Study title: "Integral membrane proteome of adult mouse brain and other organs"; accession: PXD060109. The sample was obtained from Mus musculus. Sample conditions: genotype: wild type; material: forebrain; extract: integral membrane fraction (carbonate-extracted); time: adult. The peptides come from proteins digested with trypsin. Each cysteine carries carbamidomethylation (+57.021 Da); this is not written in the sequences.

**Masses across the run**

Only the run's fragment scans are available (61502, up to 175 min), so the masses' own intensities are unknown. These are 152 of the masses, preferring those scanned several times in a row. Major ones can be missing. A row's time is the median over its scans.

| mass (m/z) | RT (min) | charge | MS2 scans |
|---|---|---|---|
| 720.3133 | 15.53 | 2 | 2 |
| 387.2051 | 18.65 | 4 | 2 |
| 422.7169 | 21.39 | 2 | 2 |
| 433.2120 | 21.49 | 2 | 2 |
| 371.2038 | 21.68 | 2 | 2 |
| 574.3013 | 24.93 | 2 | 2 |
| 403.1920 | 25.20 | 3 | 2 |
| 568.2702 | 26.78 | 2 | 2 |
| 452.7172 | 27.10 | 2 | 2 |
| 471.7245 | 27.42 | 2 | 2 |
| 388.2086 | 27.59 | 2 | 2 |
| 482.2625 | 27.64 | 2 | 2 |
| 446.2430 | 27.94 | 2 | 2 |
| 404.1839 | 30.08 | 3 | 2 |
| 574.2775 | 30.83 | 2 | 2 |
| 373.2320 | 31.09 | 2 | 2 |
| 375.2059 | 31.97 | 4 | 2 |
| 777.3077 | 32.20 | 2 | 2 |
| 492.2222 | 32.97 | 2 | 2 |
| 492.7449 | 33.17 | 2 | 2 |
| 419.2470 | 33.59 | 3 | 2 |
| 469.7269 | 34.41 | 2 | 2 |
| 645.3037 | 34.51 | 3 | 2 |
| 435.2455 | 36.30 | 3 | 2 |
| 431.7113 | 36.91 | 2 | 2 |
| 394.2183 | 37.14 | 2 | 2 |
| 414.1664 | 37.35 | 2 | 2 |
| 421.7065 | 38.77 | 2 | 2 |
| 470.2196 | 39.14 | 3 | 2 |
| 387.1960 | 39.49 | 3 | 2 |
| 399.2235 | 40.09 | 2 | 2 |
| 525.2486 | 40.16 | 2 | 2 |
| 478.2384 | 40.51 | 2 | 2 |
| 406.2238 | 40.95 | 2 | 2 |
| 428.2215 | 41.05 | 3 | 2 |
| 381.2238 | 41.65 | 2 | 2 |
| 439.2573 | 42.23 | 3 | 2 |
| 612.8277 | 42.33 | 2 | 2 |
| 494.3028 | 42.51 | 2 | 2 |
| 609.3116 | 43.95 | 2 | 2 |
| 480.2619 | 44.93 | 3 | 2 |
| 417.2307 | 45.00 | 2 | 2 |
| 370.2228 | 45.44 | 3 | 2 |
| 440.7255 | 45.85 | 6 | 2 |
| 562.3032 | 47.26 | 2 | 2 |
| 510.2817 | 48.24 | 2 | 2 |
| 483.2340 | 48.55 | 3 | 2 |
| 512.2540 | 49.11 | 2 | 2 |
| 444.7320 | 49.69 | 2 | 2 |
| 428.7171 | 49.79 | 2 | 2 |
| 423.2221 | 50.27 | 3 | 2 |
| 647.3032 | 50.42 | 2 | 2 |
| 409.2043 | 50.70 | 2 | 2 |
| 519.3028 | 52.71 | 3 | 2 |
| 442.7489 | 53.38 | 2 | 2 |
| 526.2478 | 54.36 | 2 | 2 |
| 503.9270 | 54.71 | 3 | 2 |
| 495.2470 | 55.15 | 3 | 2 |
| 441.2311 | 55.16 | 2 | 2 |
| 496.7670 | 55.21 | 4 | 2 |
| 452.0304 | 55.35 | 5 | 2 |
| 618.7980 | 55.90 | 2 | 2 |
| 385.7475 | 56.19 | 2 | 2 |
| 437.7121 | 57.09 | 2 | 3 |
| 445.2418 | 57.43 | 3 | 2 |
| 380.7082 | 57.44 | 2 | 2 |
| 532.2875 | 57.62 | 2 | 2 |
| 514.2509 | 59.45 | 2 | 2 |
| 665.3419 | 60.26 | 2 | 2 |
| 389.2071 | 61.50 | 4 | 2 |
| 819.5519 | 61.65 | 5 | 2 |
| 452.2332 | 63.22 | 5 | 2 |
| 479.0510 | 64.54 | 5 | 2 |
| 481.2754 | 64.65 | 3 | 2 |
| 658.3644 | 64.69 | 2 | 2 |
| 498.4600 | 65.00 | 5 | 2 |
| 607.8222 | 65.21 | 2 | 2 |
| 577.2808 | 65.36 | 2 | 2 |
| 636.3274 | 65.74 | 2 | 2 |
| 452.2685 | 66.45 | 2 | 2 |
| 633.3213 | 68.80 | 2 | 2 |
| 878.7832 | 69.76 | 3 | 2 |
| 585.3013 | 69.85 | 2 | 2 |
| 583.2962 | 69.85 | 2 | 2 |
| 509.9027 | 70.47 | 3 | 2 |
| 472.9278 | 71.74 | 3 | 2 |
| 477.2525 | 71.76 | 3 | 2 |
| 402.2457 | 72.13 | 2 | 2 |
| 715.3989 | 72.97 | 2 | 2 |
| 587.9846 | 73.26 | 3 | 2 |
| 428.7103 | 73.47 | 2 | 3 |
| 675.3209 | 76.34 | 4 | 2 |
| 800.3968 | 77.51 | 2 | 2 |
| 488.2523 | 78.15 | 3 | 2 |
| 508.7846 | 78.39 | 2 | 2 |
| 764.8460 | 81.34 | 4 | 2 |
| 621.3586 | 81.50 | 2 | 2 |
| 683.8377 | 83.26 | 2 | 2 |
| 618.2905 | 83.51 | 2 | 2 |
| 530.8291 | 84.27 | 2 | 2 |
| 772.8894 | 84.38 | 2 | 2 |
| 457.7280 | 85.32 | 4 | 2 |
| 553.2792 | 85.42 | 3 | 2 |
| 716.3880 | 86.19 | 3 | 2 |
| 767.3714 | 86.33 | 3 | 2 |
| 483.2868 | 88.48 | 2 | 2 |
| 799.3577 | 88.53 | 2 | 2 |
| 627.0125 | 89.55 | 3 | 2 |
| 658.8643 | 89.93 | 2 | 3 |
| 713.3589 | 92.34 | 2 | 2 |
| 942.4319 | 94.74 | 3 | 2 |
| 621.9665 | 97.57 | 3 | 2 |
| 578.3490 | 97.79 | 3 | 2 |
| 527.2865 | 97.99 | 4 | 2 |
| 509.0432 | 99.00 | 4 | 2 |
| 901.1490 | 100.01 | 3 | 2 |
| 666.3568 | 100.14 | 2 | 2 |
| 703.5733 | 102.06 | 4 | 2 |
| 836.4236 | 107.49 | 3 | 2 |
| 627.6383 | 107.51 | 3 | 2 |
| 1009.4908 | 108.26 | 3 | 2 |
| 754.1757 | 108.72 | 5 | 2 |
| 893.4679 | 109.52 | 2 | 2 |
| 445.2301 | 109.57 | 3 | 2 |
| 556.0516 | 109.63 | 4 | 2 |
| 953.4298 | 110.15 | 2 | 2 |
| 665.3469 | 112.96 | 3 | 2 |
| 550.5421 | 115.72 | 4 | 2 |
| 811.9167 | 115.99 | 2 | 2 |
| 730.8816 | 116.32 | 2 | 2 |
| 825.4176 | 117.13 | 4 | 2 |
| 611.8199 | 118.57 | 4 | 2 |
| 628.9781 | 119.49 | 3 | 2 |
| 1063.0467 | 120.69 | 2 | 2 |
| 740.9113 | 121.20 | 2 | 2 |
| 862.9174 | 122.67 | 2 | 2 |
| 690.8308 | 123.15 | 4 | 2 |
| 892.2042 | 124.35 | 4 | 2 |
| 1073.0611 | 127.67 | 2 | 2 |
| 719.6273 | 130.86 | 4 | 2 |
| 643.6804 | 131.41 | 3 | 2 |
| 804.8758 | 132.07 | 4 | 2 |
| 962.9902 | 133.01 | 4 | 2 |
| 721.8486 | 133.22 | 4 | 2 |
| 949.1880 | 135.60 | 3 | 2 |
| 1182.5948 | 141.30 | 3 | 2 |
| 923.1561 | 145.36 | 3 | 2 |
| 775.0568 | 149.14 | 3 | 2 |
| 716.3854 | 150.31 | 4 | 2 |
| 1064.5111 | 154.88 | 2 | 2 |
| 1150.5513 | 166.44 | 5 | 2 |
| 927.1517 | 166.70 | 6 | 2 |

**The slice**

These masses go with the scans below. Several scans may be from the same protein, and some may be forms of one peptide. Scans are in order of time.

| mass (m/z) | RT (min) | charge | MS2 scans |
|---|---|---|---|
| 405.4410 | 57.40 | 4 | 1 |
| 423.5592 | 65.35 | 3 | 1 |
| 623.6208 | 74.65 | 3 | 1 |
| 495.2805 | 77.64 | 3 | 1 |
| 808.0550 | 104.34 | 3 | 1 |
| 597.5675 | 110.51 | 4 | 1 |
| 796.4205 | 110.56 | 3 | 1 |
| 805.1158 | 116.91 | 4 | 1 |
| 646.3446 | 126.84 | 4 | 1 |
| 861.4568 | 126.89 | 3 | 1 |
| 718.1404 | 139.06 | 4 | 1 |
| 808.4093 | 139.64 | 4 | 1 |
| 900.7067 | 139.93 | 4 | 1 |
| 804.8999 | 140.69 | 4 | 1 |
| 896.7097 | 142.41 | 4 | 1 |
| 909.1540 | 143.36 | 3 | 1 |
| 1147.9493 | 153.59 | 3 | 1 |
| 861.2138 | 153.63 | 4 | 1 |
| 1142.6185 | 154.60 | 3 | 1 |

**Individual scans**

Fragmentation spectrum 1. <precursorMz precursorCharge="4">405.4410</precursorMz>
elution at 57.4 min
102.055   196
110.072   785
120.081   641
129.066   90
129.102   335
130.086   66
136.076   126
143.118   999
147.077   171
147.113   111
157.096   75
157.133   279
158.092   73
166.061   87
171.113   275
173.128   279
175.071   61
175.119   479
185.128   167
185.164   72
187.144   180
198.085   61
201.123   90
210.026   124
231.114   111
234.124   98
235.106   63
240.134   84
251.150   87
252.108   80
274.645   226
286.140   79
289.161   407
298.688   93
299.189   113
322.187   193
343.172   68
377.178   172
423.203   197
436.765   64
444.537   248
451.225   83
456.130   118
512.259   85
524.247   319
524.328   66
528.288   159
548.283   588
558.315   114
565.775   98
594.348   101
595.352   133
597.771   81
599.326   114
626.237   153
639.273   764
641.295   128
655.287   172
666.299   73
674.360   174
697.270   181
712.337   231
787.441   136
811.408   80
Leading candidate: SSIHNFM[Oxidation]THPEFR (0.99)
Interpreted peaks:
ion	m/z
y(1) +R	175.119
y(2) +F	322.187
y(3) +E	451.225
y(4) +P	548.283
y(4)²⁺	274.645
y(5)²⁺ +H	343.172
y(9)²⁺	597.771
y(10)²⁺ +H	666.299
y(10)³⁺	444.537
b(2) +SS	175.071
y(1)-NH3	158.092
y(9)-CH4SO²⁺	565.775
a(2)	147.077
immonium E	102.055
immonium H	110.072
immonium F	120.081
Probable co-eluting peptide: FGSLVAEEAHR [z=3] - y(4) 512.259, y(5) 641.295, y(6) 712.337, y(7) 811.408

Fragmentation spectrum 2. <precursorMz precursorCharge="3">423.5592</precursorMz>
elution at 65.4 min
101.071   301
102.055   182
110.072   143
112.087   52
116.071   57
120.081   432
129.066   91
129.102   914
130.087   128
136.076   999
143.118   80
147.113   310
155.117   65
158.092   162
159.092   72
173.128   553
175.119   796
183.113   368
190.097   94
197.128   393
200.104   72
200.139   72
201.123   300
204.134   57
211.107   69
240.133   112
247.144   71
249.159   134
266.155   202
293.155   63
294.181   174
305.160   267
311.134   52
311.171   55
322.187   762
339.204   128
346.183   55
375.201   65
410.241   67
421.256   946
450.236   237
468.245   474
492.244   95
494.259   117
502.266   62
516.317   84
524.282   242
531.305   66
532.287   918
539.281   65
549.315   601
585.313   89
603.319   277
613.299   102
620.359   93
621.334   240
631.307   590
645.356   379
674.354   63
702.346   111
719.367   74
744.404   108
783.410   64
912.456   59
Leading candidate: EVKEYAQVFR (0.99)
Interpreted peaks:
ion	m/z
y(1) +R	175.119
y(2) +F	322.187
y(3) +V	421.256
y(4) +Q	549.315
y(6) +YA	783.410
y(7) +E	912.456
y(1)-NH3	158.092
y(2)-NH3	305.160
y(4)-H2O	531.305
y(4)-NH3	532.287
y(5)-NH3	603.319
b(2)-H2O	211.107
b(3)-H2O	339.204
b(4)-H2O	468.245
b(5)-H2O	631.307
b(6)-H2O	702.346
a(1)	102.055
a(2)	201.123
int(AQ)	200.104
int(VF)	247.144
int(QVF)	375.201
int(KEYA)	492.244
immonium Q	101.071
immonium R-NH3	112.087
immonium F	120.081
immonium Y	136.076

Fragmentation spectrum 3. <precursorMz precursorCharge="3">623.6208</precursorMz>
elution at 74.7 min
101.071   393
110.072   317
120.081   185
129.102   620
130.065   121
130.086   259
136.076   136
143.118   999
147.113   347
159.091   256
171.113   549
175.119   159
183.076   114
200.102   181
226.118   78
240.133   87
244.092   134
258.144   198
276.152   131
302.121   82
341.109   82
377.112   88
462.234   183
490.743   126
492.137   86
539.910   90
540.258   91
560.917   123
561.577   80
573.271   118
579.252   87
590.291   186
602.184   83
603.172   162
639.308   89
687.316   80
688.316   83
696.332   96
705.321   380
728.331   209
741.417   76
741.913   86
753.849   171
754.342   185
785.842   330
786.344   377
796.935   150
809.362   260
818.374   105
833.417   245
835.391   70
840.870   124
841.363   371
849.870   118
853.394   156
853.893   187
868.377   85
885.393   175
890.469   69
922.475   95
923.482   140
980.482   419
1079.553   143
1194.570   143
Leading candidate: VAQDNM[Oxidation]DVFKDQWEK (0.99)
Interpreted peaks:
ion	m/z
y(1) +K	147.113
y(2) +E	276.152
y(3) +W	462.234
y(4) +Q	590.291
y(5) +D	705.321
y(6) +K	833.417
y(7) +F	980.482
y(7)²⁺	490.743
y(8) +V	1079.553
y(9) +D	1194.570
y(11)²⁺ +NM[Oxidation]	728.331
y(12)²⁺ +D	785.842
y(13)²⁺ +Q	849.870
y(14)²⁺ +A	885.393
b(2) +VA	171.113
y(1)-H2O	129.102
y(1)-NH3	130.086
y(2)-H2O	258.144
y(4)-NH3	573.271
y(5)-H2O	687.316
y(11)-CH4SO²⁺	696.332
y(12)-CH4SO²⁺	753.849
y(13)-H2O²⁺	840.870
y(13)-NH3²⁺	841.363
y(14)-CH4SO²⁺	853.394
a(2)	143.118
int(AQ)	200.102
int(QD)	244.092
int(DNM[Oxidation])	377.112
int(DNM[Oxidation]D)	492.137
immonium Q	101.071
immonium F	120.081
immonium W	159.091
y(12)²⁺ isotope	786.344
y(14)-CH4SO²⁺ isotope	853.893

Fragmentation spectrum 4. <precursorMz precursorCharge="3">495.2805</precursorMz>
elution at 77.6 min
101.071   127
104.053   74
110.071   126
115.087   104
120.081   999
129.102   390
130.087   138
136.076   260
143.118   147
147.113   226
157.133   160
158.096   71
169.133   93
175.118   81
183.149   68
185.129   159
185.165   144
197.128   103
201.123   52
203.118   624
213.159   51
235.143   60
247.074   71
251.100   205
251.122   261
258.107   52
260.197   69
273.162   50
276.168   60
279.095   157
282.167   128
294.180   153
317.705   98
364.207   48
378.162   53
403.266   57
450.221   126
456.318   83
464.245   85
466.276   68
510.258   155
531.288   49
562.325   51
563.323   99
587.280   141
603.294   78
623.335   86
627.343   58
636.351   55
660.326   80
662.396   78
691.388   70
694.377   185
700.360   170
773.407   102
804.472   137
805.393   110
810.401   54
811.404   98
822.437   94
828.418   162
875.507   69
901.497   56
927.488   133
Leading candidate: KHISPVQALSEFK (0.99)
Interpreted peaks:
ion	m/z
y(1) +K	147.113
y(2) +F	294.180
y(4) +SE	510.258
y(5) +L	623.335
y(6) +A	694.377
y(7) +Q	822.437
b(4)	466.276
b(5) +P	563.323
b(5)²⁺	282.167
b(6) +V	662.396
y(1)-H2O	129.102
y(1)-NH3	130.087
y(2)-H2O	276.168
b(5)-H2O²⁺	273.162
immonium Q	101.071
immonium H	110.071
immonium F	120.081
Probable co-eluting peptide: FMDYVQLHSTDK [z=3] - y(4) 450.221, y(5) 587.280, y(6) 700.360, y(7) 828.418, y(8) 927.488

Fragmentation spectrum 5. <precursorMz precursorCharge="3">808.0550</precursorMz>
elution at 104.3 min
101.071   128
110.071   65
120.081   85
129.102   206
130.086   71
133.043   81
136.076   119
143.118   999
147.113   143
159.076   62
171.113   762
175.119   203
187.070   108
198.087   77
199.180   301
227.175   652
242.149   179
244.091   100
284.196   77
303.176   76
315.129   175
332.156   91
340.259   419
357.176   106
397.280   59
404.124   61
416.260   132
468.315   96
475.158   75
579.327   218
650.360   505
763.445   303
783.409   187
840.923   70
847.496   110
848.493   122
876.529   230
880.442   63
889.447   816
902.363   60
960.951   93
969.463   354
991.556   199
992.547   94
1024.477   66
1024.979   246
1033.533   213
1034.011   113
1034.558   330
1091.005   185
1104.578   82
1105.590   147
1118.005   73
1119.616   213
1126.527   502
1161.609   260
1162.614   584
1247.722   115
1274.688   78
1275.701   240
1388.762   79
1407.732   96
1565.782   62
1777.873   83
Leading candidate: AVADQCPDSACKQDLLAYLQR (0.99)
Interpreted peaks:
ion	m/z
y(1) +R	175.119
y(2) +Q	303.176
y(3) +L	416.260
y(4) +Y	579.327
y(5) +A	650.360
y(6) +L	763.445
y(7) +L	876.529
y(8) +D	991.556
y(9) +Q	1119.616
y(10) +K	1247.722
y(11) +C	1407.732
y(13)²⁺ +SA	783.409
y(14)²⁺ +D	840.923
y(15) +P	1777.873
y(15)²⁺	889.447
y(16)²⁺ +C	969.463
y(18)²⁺ +DQ	1091.005
y(19)²⁺ +A	1126.527
b(2) +AV	171.113
b(3) +A	242.149
b(4) +D	357.176
y(15)-H2O²⁺	880.442
y(16)-NH3²⁺	960.951
y(17)-H2O²⁺	1024.477
y(17)-NH3²⁺	1024.979
y(19)-NH3²⁺	1118.005
a(2)	143.118
int(SA)	159.076
int(AD)	187.070
int(LL-CO)	199.180
int(LL)	227.175
int(DQ)	244.091
int(ADQ)	315.129
int(DQC)	404.124
int(ADQC)	475.158
immonium Q	101.071
immonium C(cam)	133.043
immonium Y	136.076

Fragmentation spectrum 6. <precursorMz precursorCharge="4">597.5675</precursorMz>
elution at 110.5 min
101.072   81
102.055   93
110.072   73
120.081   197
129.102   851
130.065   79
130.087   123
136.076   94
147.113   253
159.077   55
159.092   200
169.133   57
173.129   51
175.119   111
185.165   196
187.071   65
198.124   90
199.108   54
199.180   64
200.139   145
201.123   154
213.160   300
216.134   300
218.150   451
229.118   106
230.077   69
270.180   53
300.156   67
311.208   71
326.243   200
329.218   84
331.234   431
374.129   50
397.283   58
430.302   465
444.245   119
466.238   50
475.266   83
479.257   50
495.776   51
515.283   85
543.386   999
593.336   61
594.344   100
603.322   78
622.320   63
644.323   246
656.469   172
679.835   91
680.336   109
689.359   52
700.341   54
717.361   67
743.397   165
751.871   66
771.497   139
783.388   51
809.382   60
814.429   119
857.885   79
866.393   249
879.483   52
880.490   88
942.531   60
Leading candidate: SKLDAEVAKWDDSGNDIIVLAK (0.99)
Interpreted peaks:
ion	m/z
y(1) +K	147.113
y(2) +A	218.150
y(3) +L	331.234
y(4) +V	430.302
y(5) +I	543.386
y(6) +I	656.469
y(7) +D	771.497
b(2) +SK	216.134
b(3) +L	329.218
b(4) +D	444.245
b(5) +A	515.283
b(6) +E	644.323
b(7) +V	743.397
b(8) +A	814.429
b(9) +K	942.531
b(11)²⁺ +WD	622.320
b(12)²⁺ +D	679.835
b(16)²⁺	866.393
y(1)-H2O	129.102
y(1)-NH3	130.087
y(2)-H2O	200.139
y(2)-NH3	201.123
b(2)-H2O	198.124
b(2)-NH3	199.108
b(3)-H2O	311.208
b(16)-NH3²⁺	857.885
int(DA-CO)	159.077
int(IV-CO)	185.165
int(DA)	187.071
int(IV)	213.160
int(LD)	229.118
int(ND)	230.077
int(LDA)	300.156
int(IIV)	326.243
int(DSGN)	374.129
int(IVLA)	397.283
immonium E	102.055
immonium W	159.092
b(12)²⁺ isotope	680.336

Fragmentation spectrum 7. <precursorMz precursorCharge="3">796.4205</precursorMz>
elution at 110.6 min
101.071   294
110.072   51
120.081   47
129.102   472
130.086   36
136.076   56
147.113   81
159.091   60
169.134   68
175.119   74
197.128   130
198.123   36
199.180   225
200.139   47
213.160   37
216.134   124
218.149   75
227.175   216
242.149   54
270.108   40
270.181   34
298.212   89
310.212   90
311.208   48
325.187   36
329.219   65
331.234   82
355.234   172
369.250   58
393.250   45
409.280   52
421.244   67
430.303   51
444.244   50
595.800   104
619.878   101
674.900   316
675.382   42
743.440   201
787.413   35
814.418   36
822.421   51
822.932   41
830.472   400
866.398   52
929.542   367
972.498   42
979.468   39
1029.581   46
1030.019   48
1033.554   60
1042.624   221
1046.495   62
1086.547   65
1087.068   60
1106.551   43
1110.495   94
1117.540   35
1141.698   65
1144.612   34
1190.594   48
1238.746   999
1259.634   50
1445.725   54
Same neutral mass as scan 6, at another charge and at about the same time. Shared peaks include scan 6's b(3), b(4), b(8), b(16)²⁺, y(1), y(2), y(3) and y(4).
Leading candidate: SKLDAEVAKWDDSGNDIIVLAK (0.99)
Interpreted peaks:
ion	m/z
y(1) +K	147.113
y(2) +A	218.149
y(3) +L	331.234
y(4) +V	430.303
y(10)	1029.581
y(11) +D	1144.612
y(12) +D	1259.634
y(13) +W	1445.725
y(14)²⁺ +K	787.413
y(15)²⁺ +A	822.932
y(18)²⁺ +AEV	972.498
y(19)²⁺ +D	1030.019
y(20)²⁺ +L	1086.547
b(2) +SK	216.134
b(3) +L	329.219
b(4) +D	444.244
b(8)	814.418
b(16)²⁺	866.398
b(18)²⁺ +II	979.468
y(1)-H2O	129.102
y(1)-NH3	130.086
y(2)-H2O	200.139
b(2)-H2O	198.123
b(3)-H2O	311.208
immonium W	159.091

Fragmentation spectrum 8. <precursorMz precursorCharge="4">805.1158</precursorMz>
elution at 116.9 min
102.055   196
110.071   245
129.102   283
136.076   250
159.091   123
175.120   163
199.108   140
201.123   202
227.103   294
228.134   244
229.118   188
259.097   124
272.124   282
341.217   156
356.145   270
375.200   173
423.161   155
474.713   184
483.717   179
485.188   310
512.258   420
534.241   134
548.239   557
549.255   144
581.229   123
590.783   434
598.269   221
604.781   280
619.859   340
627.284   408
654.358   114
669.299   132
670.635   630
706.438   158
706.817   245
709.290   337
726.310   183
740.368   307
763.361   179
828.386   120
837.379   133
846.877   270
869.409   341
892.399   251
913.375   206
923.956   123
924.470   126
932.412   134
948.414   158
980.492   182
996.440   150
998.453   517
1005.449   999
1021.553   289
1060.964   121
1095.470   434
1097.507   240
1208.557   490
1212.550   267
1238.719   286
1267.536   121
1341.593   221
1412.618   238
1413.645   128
Leading candidate: [Formyl]-EAGHGTQKEEIPEEELAEDVEEIDHAER (0.90)
Interpreted peaks:
ion	m/z
y(1) +R	175.120
y(3) +AE	375.200
y(4) +H	512.258
y(5) +D	627.284
y(6) +I	740.368
y(7) +E	869.409
y(8) +E	998.453
y(9) +V	1097.507
y(10) +D	1212.550
y(11) +E	1341.593
y(12) +A	1412.618
y(12)²⁺	706.817
y(13)²⁺ +L	763.361
y(15)²⁺ +EE	892.399
y(17)²⁺ +PE	1005.449
y(17)³⁺	670.635
b(4)	423.161
b(6) +GT	581.229
b(7) +Q	709.290
b(8) +K	837.379
b(9)²⁺ +E	483.717
b(10) +E	1095.470
b(10)²⁺	548.239
b(11) +I	1208.557
b(11)²⁺	604.781
b(15)²⁺	846.877
b(18)³⁺ +LAE	669.299
b(19)²⁺ +D	1060.964
b(25)³⁺	948.414
y(10)-NH3²⁺	598.269
y(17)-H2O²⁺	996.440
b(9)-H2O²⁺	474.713
int(PE-CO)	199.108
int(VE-CO)	201.123
int(PE)	227.103
int(VE)	229.118
int(PEE)	356.145
int(PEEE)	485.188
immonium E	102.055
immonium H	110.071

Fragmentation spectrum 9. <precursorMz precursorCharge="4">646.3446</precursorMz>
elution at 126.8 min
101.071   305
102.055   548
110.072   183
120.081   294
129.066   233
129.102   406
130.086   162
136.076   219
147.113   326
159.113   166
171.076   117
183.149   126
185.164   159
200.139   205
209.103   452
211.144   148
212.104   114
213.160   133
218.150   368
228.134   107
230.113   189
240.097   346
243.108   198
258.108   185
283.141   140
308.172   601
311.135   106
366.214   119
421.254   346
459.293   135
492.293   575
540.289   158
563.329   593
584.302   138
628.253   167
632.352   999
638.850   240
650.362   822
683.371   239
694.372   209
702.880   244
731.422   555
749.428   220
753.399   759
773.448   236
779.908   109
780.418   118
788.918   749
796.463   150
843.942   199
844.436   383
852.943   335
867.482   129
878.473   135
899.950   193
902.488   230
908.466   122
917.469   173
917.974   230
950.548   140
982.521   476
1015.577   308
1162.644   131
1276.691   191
Leading candidate: AHVLAASVEQATQNFLEKGEQIAK (0.99)
Interpreted peaks:
ion	m/z
y(1) +K	147.113
y(2) +A	218.150
y(4) +QI	459.293
y(7) +KGE	773.448
y(8) +E	902.488
y(9) +L	1015.577
y(10) +F	1162.644
y(11) +N	1276.691
y(11)²⁺	638.850
y(12)²⁺ +Q	702.880
y(13)²⁺ +T	753.399
y(14)²⁺ +A	788.918
y(15)²⁺ +Q	852.943
y(16)²⁺ +E	917.469
b(2) +AH	209.103
b(3) +V	308.172
b(4) +L	421.254
b(5) +A	492.293
b(6) +A	563.329
b(7) +S	650.362
b(8) +V	749.428
b(9) +E	878.473
y(1)-H2O	129.102
y(1)-NH3	130.086
y(2)-H2O	200.139
y(12)-NH3²⁺	694.372
y(14)-H2O²⁺	779.908
y(15)-H2O²⁺	843.942
y(15)-NH3²⁺	844.436
y(16)-H2O²⁺	908.466
b(7)-H2O	632.352
b(8)-H2O	731.422
b(8)-H2O²⁺	366.214
int(VL-CO)	185.164
int(TQ-H2O)	212.104
int(VL)	213.160
int(TQ)	230.113
int(EQ-H2O)	240.097
int(QN)	243.108
int(EQ)	258.108
immonium Q	101.071
immonium E	102.055
immonium H	110.072
immonium F	120.081
y(16)²⁺ isotope	917.974

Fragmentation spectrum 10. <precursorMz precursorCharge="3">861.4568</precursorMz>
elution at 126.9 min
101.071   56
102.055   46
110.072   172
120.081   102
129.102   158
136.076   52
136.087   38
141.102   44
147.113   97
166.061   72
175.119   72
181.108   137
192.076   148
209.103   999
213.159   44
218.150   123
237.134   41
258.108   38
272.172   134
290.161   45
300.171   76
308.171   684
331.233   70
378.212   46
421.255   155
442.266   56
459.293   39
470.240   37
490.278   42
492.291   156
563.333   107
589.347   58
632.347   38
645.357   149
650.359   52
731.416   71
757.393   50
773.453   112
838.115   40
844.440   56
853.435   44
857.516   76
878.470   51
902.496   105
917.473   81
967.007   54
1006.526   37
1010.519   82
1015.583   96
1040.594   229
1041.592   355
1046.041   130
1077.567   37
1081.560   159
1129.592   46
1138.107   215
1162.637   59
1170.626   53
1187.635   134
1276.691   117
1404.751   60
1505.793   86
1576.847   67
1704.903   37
The same neutral mass as scan 9, at another charge and at about the same time. The peaks in common include that scan's y(2), y(4), y(7), y(8), y(9), y(10), y(11) and y(16)²⁺.
Leading candidate: AHVLAASVEQATQNFLEKGEQIAK (0.99)
Interpreted peaks:
ion	m/z
y(1) +K	147.113
y(2) +A	218.150
y(3) +I	331.233
y(4) +Q	459.293
y(6) +GE	645.357
y(7) +K	773.453
y(8) +E	902.496
y(9) +L	1015.583
y(10) +F	1162.637
y(11) +N	1276.691
y(12) +Q	1404.751
y(13) +T	1505.793
y(14) +A	1576.847
y(15) +Q	1704.903
y(16)²⁺ +E	917.473
y(17)²⁺ +V	967.007
y(18)²⁺ +S	1010.519
y(19)²⁺ +A	1046.041
y(20)²⁺ +A	1081.560
y(21)²⁺ +L	1138.107
y(22)²⁺ +V	1187.635
b(2) +AH	209.103
b(3) +V	308.171
b(4) +L	421.255
b(5) +A	492.291
b(6) +A	563.333
b(7) +S	650.359
b(9) +VE	878.470
b(10) +Q	1006.526
b(11) +A	1077.567
y(1)-H2O	129.102
y(4)-NH3	442.266
y(15)-NH3²⁺	844.440
y(21)-NH3²⁺	1129.592
b(3)-H2O	290.161
b(7)-H2O	632.347
b(8)-H2O	731.416
a(2)	181.108
int(VL)	213.159
int(HV)	237.134
int(EQ)	258.108
immonium Q	101.071
immonium E	102.055
immonium H	110.072
immonium F	120.081

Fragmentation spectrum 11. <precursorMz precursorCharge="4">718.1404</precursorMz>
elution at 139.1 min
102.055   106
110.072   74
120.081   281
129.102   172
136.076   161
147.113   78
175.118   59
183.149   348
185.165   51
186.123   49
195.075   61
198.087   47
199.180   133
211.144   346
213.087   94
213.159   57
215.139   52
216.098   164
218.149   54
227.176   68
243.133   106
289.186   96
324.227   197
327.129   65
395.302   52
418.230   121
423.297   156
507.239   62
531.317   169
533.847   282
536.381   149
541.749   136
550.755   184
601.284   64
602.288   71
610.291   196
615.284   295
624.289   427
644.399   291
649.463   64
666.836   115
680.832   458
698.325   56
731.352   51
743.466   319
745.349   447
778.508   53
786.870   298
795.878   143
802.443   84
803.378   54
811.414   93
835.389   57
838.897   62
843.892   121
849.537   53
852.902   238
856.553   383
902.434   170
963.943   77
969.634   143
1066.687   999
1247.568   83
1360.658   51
Leading candidate: KAVM[Oxidation]DHISDSFLETNVPLLVLIEAAK (0.99)
Interpreted peaks:
ion	m/z
y(1) +K	147.113
y(2) +A	218.149
y(3) +A	289.186
y(4) +E	418.230
y(5) +I	531.317
y(6) +L	644.399
y(7) +V	743.466
y(8) +L	856.553
y(9) +L	969.634
y(10) +P	1066.687
y(10)²⁺	533.847
b(6)	698.325
b(7) +I	811.414
b(9)²⁺ +SD	507.239
b(10)²⁺ +S	550.755
b(11) +F	1247.568
b(11)²⁺	624.289
b(12) +L	1360.658
b(12)²⁺	680.832
b(13)²⁺ +E	745.349
b(14)²⁺ +T	795.878
b(15)²⁺ +N	852.902
b(16)²⁺ +V	902.434
y(1)-H2O	129.102
b(10)-H2O²⁺	541.749
b(11)-H2O²⁺	615.284
b(14)-H2O²⁺	786.870
b(15)-H2O²⁺	843.892
int(PL-CO)	183.149
int(LV-CO)	185.165
int(TN-H2O)	198.087
int(LL-CO)	199.180
int(PL)	211.144
int(LV)	213.159
int(LE-CO)	215.139
int(TN)	216.098
int(LL)	227.176
int(LE)	243.133
int(PLL)	324.227
int(VPLL)	423.297
int(PLLVL)	536.381
int(PLLVLI)	649.463
immonium E	102.055
immonium H	110.072
immonium F	120.081

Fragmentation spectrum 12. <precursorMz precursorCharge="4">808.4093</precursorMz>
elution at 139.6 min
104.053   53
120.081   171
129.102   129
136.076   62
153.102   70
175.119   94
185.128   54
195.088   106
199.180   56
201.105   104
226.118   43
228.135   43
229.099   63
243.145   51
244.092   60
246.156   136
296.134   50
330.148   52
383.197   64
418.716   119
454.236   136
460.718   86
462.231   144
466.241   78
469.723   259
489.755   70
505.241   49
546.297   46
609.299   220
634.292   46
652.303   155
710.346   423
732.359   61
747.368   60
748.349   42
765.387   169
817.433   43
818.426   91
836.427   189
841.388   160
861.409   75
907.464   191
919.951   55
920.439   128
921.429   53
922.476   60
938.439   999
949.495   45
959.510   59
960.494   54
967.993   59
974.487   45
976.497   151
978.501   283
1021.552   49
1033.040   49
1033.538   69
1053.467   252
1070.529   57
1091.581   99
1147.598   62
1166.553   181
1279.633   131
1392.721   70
Leading candidate: GHTGIGELAAALNEFDNKIILDPMTFSEAR (0.99)
Interpreted peaks:
ion	m/z
y(1) +R	175.119
y(2) +A	246.156
y(4) +SE	462.231
y(5) +F	609.299
y(6) +T	710.346
y(7) +M	841.388
y(8) +P	938.439
y(8)²⁺	469.723
y(9) +D	1053.467
y(10) +L	1166.553
y(11) +I	1279.633
y(12) +I	1392.721
y(18)²⁺	1070.529
b(2) +GH	195.088
b(3) +T	296.134
b(5) +GI	466.241
b(7) +GE	652.303
b(8) +L	765.387
b(8)²⁺	383.197
b(9) +A	836.427
b(9)²⁺	418.716
b(10) +A	907.464
b(10)²⁺	454.236
b(11) +A	978.501
b(11)²⁺	489.755
b(12) +L	1091.581
b(12)²⁺	546.297
b(18)²⁺	919.951
b(19)²⁺ +I	976.497
b(20)²⁺ +I	1033.040
y(8)-H2O²⁺	460.718
b(7)-H2O	634.292
b(11)-H2O	960.494
b(19)-NH3²⁺	967.993
int(LA)	185.128
int(PM-CO)	201.105
int(LN)	228.135
int(PM)	229.099
int(NK)	243.145
int(NE)	244.092
int(PMT)	330.148
int(FDNK)	505.241
immonium M	104.053
immonium F	120.081
b(20)²⁺ isotope	1033.538

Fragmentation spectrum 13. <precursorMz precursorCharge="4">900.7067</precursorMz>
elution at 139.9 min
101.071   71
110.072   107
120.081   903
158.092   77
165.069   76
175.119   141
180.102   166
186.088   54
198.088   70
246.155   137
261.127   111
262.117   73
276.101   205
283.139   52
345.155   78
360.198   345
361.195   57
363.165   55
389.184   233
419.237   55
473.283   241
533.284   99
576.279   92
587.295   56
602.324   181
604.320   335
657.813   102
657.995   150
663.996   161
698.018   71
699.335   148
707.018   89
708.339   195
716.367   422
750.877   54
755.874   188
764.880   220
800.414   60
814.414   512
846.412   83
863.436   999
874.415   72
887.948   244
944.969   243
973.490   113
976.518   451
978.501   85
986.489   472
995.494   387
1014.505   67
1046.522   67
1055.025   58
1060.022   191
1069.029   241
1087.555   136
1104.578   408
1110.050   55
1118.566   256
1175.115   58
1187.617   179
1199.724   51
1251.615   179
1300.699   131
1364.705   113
Leading candidate: NAPLHAPPSEHYTIVFNTFVLM[Oxidation]QLFNEINAR (0.99)
Interpreted peaks:
ion	m/z
y(1) +R	175.119
y(2) +A	246.155
y(3) +N	360.198
y(4) +I	473.283
y(5) +E	602.324
y(6) +N	716.367
y(7) +F	863.436
y(8) +L	976.518
y(9) +Q	1104.578
y(10) +M[Oxidation]	1251.615
y(11) +L	1364.705
b(2) +NA	186.088
b(3) +P	283.139
b(5) +LH	533.284
b(6) +A	604.320
b(10)	1014.505
b(11)²⁺ +H	576.279
b(12)²⁺ +Y	657.813
b(13)²⁺ +T	708.339
b(14)²⁺ +I	764.880
b(15)²⁺ +V	814.414
b(16)²⁺ +F	887.948
b(17)²⁺ +N	944.969
b(18)²⁺ +T	995.494
b(18)³⁺	663.996
b(19)²⁺ +F	1069.029
b(20)²⁺ +V	1118.566
y(6)-NH3	699.335
y(7)-NH3	846.412
y(9)-NH3	1087.555
y(10)-CH4SO	1187.617
y(11)-CH4SO	1300.699
b(6)-NH3	587.295
b(14)-H2O²⁺	755.874
b(18)-H2O²⁺	986.489
b(19)-H2O²⁺	1060.022
b(20)-NH3²⁺	1110.050
a(2)	158.092
int(LM[Oxidation])	261.127
int(FN)	262.117
int(M[Oxidation]Q)	276.101
int(FNT-H2O)	345.155
int(FNT)	363.165
int(LM[Oxidation]Q)	389.184
int(APLH)	419.237
immonium Q	101.071
immonium H	110.072
immonium F	120.081

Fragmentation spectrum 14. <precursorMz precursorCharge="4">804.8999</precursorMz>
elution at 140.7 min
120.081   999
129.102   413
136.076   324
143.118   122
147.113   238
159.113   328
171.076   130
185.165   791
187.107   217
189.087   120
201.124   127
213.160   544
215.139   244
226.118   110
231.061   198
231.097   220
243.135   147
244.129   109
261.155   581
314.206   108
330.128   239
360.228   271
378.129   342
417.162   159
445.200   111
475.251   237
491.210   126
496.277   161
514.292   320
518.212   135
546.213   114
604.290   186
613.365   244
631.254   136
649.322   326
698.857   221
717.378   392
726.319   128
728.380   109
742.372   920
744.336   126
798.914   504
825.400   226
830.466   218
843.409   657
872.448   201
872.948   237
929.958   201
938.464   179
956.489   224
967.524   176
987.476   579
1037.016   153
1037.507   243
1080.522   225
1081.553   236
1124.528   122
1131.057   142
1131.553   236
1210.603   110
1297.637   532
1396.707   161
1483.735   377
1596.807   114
Leading candidate: VLTEAVDDITSVDDFLSVSENHILEDVNK (0.99)
Interpreted peaks:
ion	m/z
y(1) +K	147.113
y(2) +N	261.155
y(3) +V	360.228
y(4) +D	475.251
y(5) +E	604.290
y(6) +L	717.378
y(7) +I	830.466
y(8) +H	967.524
y(9) +N	1081.553
y(10) +E	1210.603
y(11) +S	1297.637
y(11)²⁺	649.322
y(12) +V	1396.707
y(12)²⁺	698.857
y(13) +S	1483.735
y(13)²⁺	742.372
y(14) +L	1596.807
y(14)²⁺	798.914
y(15)²⁺ +F	872.448
y(16)²⁺ +D	929.958
y(17)²⁺ +D	987.476
y(18)²⁺ +V	1037.016
y(19)²⁺ +S	1080.522
y(20)²⁺ +T	1131.057
b(2) +VL	213.160
b(3) +T	314.206
b(5) +EA	514.292
b(7) +VD	728.380
b(8) +D	843.409
b(9) +I	956.489
y(1)-H2O	129.102
y(2)-NH3	244.129
b(5)-H2O	496.277
b(8)-H2O	825.400
a(2)	185.165
int(SV-CO)	159.113
int(TS-H2O)	171.076
int(SV)	187.107
int(TS)	189.087
int(LS)	201.124
int(LT)	215.139
int(DD)	231.061
int(TE)	231.097
int(LE)	243.135
int(VDD)	330.128
int(DDF)	378.129
int(SVDD)	417.162
int(DDFL)	491.210
immonium F	120.081
y(15)²⁺ isotope	872.948
y(20)²⁺ isotope	1131.553

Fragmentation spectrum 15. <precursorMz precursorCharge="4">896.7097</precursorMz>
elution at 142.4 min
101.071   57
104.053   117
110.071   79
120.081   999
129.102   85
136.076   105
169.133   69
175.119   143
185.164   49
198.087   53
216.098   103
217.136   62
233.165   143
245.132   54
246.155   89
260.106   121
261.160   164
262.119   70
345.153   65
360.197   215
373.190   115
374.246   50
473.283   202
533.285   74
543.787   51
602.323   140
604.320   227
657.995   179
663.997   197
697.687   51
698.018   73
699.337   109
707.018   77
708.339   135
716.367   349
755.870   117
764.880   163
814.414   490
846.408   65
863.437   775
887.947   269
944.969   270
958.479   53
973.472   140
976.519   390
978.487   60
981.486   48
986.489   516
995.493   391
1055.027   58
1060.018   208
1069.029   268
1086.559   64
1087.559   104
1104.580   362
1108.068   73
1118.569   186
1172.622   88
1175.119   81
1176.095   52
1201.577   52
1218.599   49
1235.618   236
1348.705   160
Against scan 13, the neutral mass is about 15.99 Da lighter. The peaks in common include that scan's y(2), y(3), y(4), y(5), y(6), y(7), y(8) and y(9). Moved by the same mass: that scan's y(10) to 1235.618, y(11) to 1348.705.
Leading candidate: NAPLHAPPSEHYTIVFNTFVLMQLFNEINAR (0.99)
Interpreted peaks:
ion	m/z
y(1) +R	175.119
y(2) +A	246.155
y(3) +N	360.197
y(4) +I	473.283
y(5) +E	602.323
y(6) +N	716.367
y(7) +F	863.437
y(8) +L	976.519
y(9) +Q	1104.580
y(10) +M	1235.618
y(11) +L	1348.705
b(5)	533.285
b(6) +A	604.320
b(13)²⁺	708.339
b(14)²⁺ +I	764.880
b(15)²⁺ +V	814.414
b(16)²⁺ +F	887.947
b(17)²⁺ +N	944.969
b(18)²⁺ +T	995.493
b(18)³⁺	663.997
b(19)²⁺ +F	1069.029
b(20)²⁺ +V	1118.569
y(6)-NH3	699.337
y(7)-NH3	846.408
y(9)-H2O	1086.559
y(9)-NH3	1087.559
y(9)-H2O²⁺	543.787
y(10)-NH3	1218.599
b(14)-H2O²⁺	755.870
b(18)-H2O²⁺	986.489
b(19)-H2O²⁺	1060.018
int(NT-H2O)	198.087
int(NT)	216.098
int(LM-CO)	217.136
int(LF-CO)	233.165
int(LM)	245.132
int(MQ)	260.106
int(LF)	261.160
int(FN)	262.119
int(LMQ)	373.190
immonium Q	101.071
immonium M	104.053
immonium H	110.071
immonium F	120.081
immonium Y	136.076

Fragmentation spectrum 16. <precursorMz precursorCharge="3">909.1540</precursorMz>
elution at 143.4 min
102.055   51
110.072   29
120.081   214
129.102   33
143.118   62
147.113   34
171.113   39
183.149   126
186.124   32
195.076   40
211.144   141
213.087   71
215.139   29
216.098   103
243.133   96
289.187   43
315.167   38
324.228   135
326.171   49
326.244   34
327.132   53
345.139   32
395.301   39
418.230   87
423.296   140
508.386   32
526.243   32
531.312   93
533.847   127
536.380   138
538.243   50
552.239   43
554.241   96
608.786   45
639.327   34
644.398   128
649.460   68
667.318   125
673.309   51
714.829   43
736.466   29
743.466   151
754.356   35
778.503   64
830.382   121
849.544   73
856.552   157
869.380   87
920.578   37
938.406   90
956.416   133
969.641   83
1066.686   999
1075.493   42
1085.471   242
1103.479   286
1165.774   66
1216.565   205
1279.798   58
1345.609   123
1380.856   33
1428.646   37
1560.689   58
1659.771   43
Compared with scan 11, this peptide measures about 144.09 Da lighter. Recurring here: scan 11's y(4), y(5), y(6), y(7), y(8), y(9), y(10) and y(10)²⁺. Moved by the same mass, divided by the ion's charge: that scan's b(6) to 554.241 (b(5) here), b(7) to 667.318 (b(6) here), b(11) to 1103.479 (b(10) here), b(11)²⁺ to 552.239 (b(10)²⁺ here), b(12) to 1216.565 (b(11) here).
Leading candidate: AVMDHISDSFLETNVPLLVLIEAAK (0.99)
Interpreted peaks:
ion	m/z
y(1) +K	147.113
y(3) +AA	289.187
y(4) +E	418.230
y(5) +I	531.312
y(6) +L	644.398
y(7) +V	743.466
y(8) +L	856.552
y(9) +L	969.641
y(10) +P	1066.686
y(10)²⁺	533.847
y(12) +NV	1279.798
y(13) +T	1380.856
b(2) +AV	171.113
b(5) +MDH	554.241
b(6) +I	667.318
b(7) +S	754.356
b(8) +D	869.380
b(9) +S	956.416
b(10) +F	1103.479
b(10)²⁺	552.239
b(11) +L	1216.565
b(11)²⁺	608.786
b(12) +E	1345.609
b(12)²⁺	673.309
b(14) +TN	1560.689
b(15) +V	1659.771
b(15)²⁺	830.382
y(1)-H2O	129.102
b(9)-H2O	938.406
b(10)-H2O	1085.471
b(13)-H2O	1428.646
b(13)-H2O²⁺	714.829
a(2)	143.118
a(5)	526.243
a(6)	639.327
a(10)	1075.493
int(PL-CO)	183.149
int(PL)	211.144
int(LE-CO)	215.139
int(TN)	216.098
int(LE)	243.133
int(TNV)	315.167
int(PLL)	324.228
int(LLV)	326.244
int(ETN-H2O)	327.132
int(ETN)	345.139
int(VPLL)	423.296
int(PLLVL)	536.380
int(PLLVLI)	649.460
immonium E	102.055
immonium H	110.072
immonium F	120.081

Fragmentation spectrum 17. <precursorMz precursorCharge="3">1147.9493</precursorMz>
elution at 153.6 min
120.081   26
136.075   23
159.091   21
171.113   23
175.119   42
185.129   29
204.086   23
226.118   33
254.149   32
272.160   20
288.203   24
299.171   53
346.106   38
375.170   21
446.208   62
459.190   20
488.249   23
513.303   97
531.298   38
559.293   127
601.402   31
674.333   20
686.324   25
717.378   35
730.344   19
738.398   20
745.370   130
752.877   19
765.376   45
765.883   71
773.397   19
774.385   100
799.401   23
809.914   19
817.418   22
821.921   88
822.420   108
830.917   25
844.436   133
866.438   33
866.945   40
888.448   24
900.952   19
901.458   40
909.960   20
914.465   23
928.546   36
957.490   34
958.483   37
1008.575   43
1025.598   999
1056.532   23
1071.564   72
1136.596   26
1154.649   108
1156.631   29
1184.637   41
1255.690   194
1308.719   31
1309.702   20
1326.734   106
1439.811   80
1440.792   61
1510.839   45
Leading candidate: AVQM[Oxidation]LWVNLIM[Oxidation]DTLASLALATEPPTESLLLR (0.99)
Interpreted peaks:
ion	m/z
y(1) +R	175.119
y(2) +L	288.203
y(5) +SLL	601.402
y(8) +PTE	928.546
y(9) +P	1025.598
y(9)²⁺	513.303
y(10) +E	1154.649
y(11) +T	1255.690
y(12) +A	1326.734
y(13) +L	1439.811
y(14) +A	1510.839
b(2) +AV	171.113
b(3) +Q	299.171
b(4) +M[Oxidation]	446.208
b(5) +L	559.293
b(6) +W	745.370
b(7) +V	844.436
b(8) +N	958.483
b(9) +L	1071.564
y(9)-NH3	1008.575
y(12)-H2O	1308.719
y(12)-NH3	1309.702
a(5)	531.298
a(6)	717.378
int(LA)	185.129
int(LAS-H2O)	254.149
int(LAS)	272.160
int(VQM[Oxidation])	375.170
immonium W	159.091

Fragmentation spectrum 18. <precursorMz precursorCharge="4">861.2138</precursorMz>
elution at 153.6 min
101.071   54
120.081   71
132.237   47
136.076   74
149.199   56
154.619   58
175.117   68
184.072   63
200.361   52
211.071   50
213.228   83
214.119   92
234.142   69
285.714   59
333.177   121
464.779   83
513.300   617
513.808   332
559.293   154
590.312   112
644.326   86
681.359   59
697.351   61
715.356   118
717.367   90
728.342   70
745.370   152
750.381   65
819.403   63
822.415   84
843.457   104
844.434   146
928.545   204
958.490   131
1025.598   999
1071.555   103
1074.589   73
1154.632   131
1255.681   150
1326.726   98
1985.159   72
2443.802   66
Same neutral mass as scan 17, in a different charge state and at about the same time. Shared peaks include that scan's b(9), y(1), y(8), y(9), y(9)²⁺, y(10), y(11) and y(12).
Leading candidate: AVQM[Oxidation]LWVNLIM[Oxidation]DTLASLALATEPPTESLLLR (0.90)
Interpreted peaks:
ion	m/z
y(1) +R	175.117
y(8)	928.545
y(8)²⁺	464.779
y(9) +P	1025.598
y(9)²⁺	513.300
y(10) +E	1154.632
y(11) +T	1255.681
y(12) +A	1326.726
y(30)⁴⁺	843.457
b(5)	559.293
b(6) +W	745.370
b(7) +V	844.434
b(8) +N	958.490
b(9) +L	1071.555
b(6)-NH3	728.342
int(VN)	214.119
immonium Q	101.071

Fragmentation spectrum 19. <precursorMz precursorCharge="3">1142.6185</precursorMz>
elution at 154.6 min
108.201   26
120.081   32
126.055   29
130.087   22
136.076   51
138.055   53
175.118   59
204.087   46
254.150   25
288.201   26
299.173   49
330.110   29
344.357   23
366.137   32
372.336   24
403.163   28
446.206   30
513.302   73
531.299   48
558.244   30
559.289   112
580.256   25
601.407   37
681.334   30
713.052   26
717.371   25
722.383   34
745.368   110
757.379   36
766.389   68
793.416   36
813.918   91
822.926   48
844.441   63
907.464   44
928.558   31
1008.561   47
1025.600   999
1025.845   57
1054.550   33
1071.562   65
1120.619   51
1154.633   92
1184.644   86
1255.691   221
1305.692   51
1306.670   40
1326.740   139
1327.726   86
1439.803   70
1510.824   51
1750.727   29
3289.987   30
Relative to scan 17, the neutral mass is about 15.99 Da lighter. The peaks in common include that scan's y(8), y(9), y(9)²⁺, y(10), y(11), y(12), y(13) and y(14).
Leading candidate: AVQM[Oxidation]LWVNLIMDTLASLALATEPPTESLLLR (0.99)
Interpreted peaks:
ion	m/z
y(1) +R	175.118
y(2) +L	288.201
y(5) +SLL	601.407
y(8) +PTE	928.558
y(9) +P	1025.600
y(9)²⁺	513.302
y(10) +E	1154.633
y(11) +T	1255.691
y(12) +A	1326.740
y(13) +L	1439.803
y(14) +A	1510.824
b(3) +AVQ	299.173
b(4) +M[Oxidation]	446.206
b(5) +L	559.289
b(6) +W	745.368
b(7) +V	844.441
b(9) +NL	1071.562
b(10) +I	1184.644
y(9)-NH3	1008.561
b(9)-NH3	1054.550
a(6)	717.371

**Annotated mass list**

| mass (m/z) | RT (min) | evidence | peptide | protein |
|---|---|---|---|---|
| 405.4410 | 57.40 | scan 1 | SSIHNFM[Oxidation]THPEFR | Atp2b1 |
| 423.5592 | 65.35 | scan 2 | EVKEYAQVFR | Ctnna2 (or a close relative) |
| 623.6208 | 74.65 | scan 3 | VAQDNM[Oxidation]DVFKDQWEK | Ctnna2 |
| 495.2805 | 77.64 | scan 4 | KHISPVQALSEFK | Ctnna2 |
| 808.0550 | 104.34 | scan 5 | AVADQCPDSACKQDLLAYLQR | Ctnna2 |
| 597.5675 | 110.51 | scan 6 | SKLDAEVAKWDDSGNDIIVLAK | Ctnna2 |
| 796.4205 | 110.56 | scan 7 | SKLDAEVAKWDDSGNDIIVLAK | Ctnna2 |
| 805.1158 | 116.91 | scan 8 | [Formyl]-EAGHGTQKEEIPEEELAEDVEEIDHAER | Atp2b1 |
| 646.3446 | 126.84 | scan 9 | AHVLAASVEQATQNFLEKGEQIAK | Ctnna2 |
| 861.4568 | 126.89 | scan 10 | AHVLAASVEQATQNFLEKGEQIAK | Ctnna2 |
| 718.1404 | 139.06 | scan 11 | KAVM[Oxidation]DHISDSFLETNVPLLVLIEAAK | Ctnna2 |
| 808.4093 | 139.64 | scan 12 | GHTGIGELAAALNEFDNKIILDPMTFSEAR | Ctnna2 |
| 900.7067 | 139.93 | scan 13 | NAPLHAPPSEHYTIVFNTFVLM[Oxidation]QLFNEINAR | Atp2b1 |
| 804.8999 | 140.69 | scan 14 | VLTEAVDDITSVDDFLSVSENHILEDVNK | Ctnna2 |
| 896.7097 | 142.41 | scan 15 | NAPLHAPPSEHYTIVFNTFVLMQLFNEINAR | Atp2b1 |
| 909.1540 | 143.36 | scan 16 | AVMDHISDSFLETNVPLLVLIEAAK | Ctnna2 |
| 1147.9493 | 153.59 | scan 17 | AVQM[Oxidation]LWVNLIM[Oxidation]DTLASLALATEPPTESLLLR | Atp2b1 |
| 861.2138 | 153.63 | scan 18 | AVQM[Oxidation]LWVNLIM[Oxidation]DTLASLALATEPPTESLLLR | Atp2b1 |
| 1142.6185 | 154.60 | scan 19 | AVQM[Oxidation]LWVNLIMDTLASLALATEPPTESLLLR | Atp2b1 |

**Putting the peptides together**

- Scans 1, 8, 13, 15, 17, 18 and 19: 4 peptides of Plasma membrane calcium-transporting ATPase 1 (Atp2b1, G5E829). These scans cover residues 884-914, 961-991, 1071-1098 and 1139-1151 of its 1220 residues.
- Scans 2, 3, 4, 5, 6, 7, 9, 10, 11, 12, 14 and 16: 10 peptides of Catenin alpha-2 (Ctnna2, Q61301). These scans cover residues 57-80, 269-298, 382-407, 413-422, 477-491, 495-523, 695-716, 761-781 and 936-948 of its 953 residues. 1 of the peptides could also come from a close relative.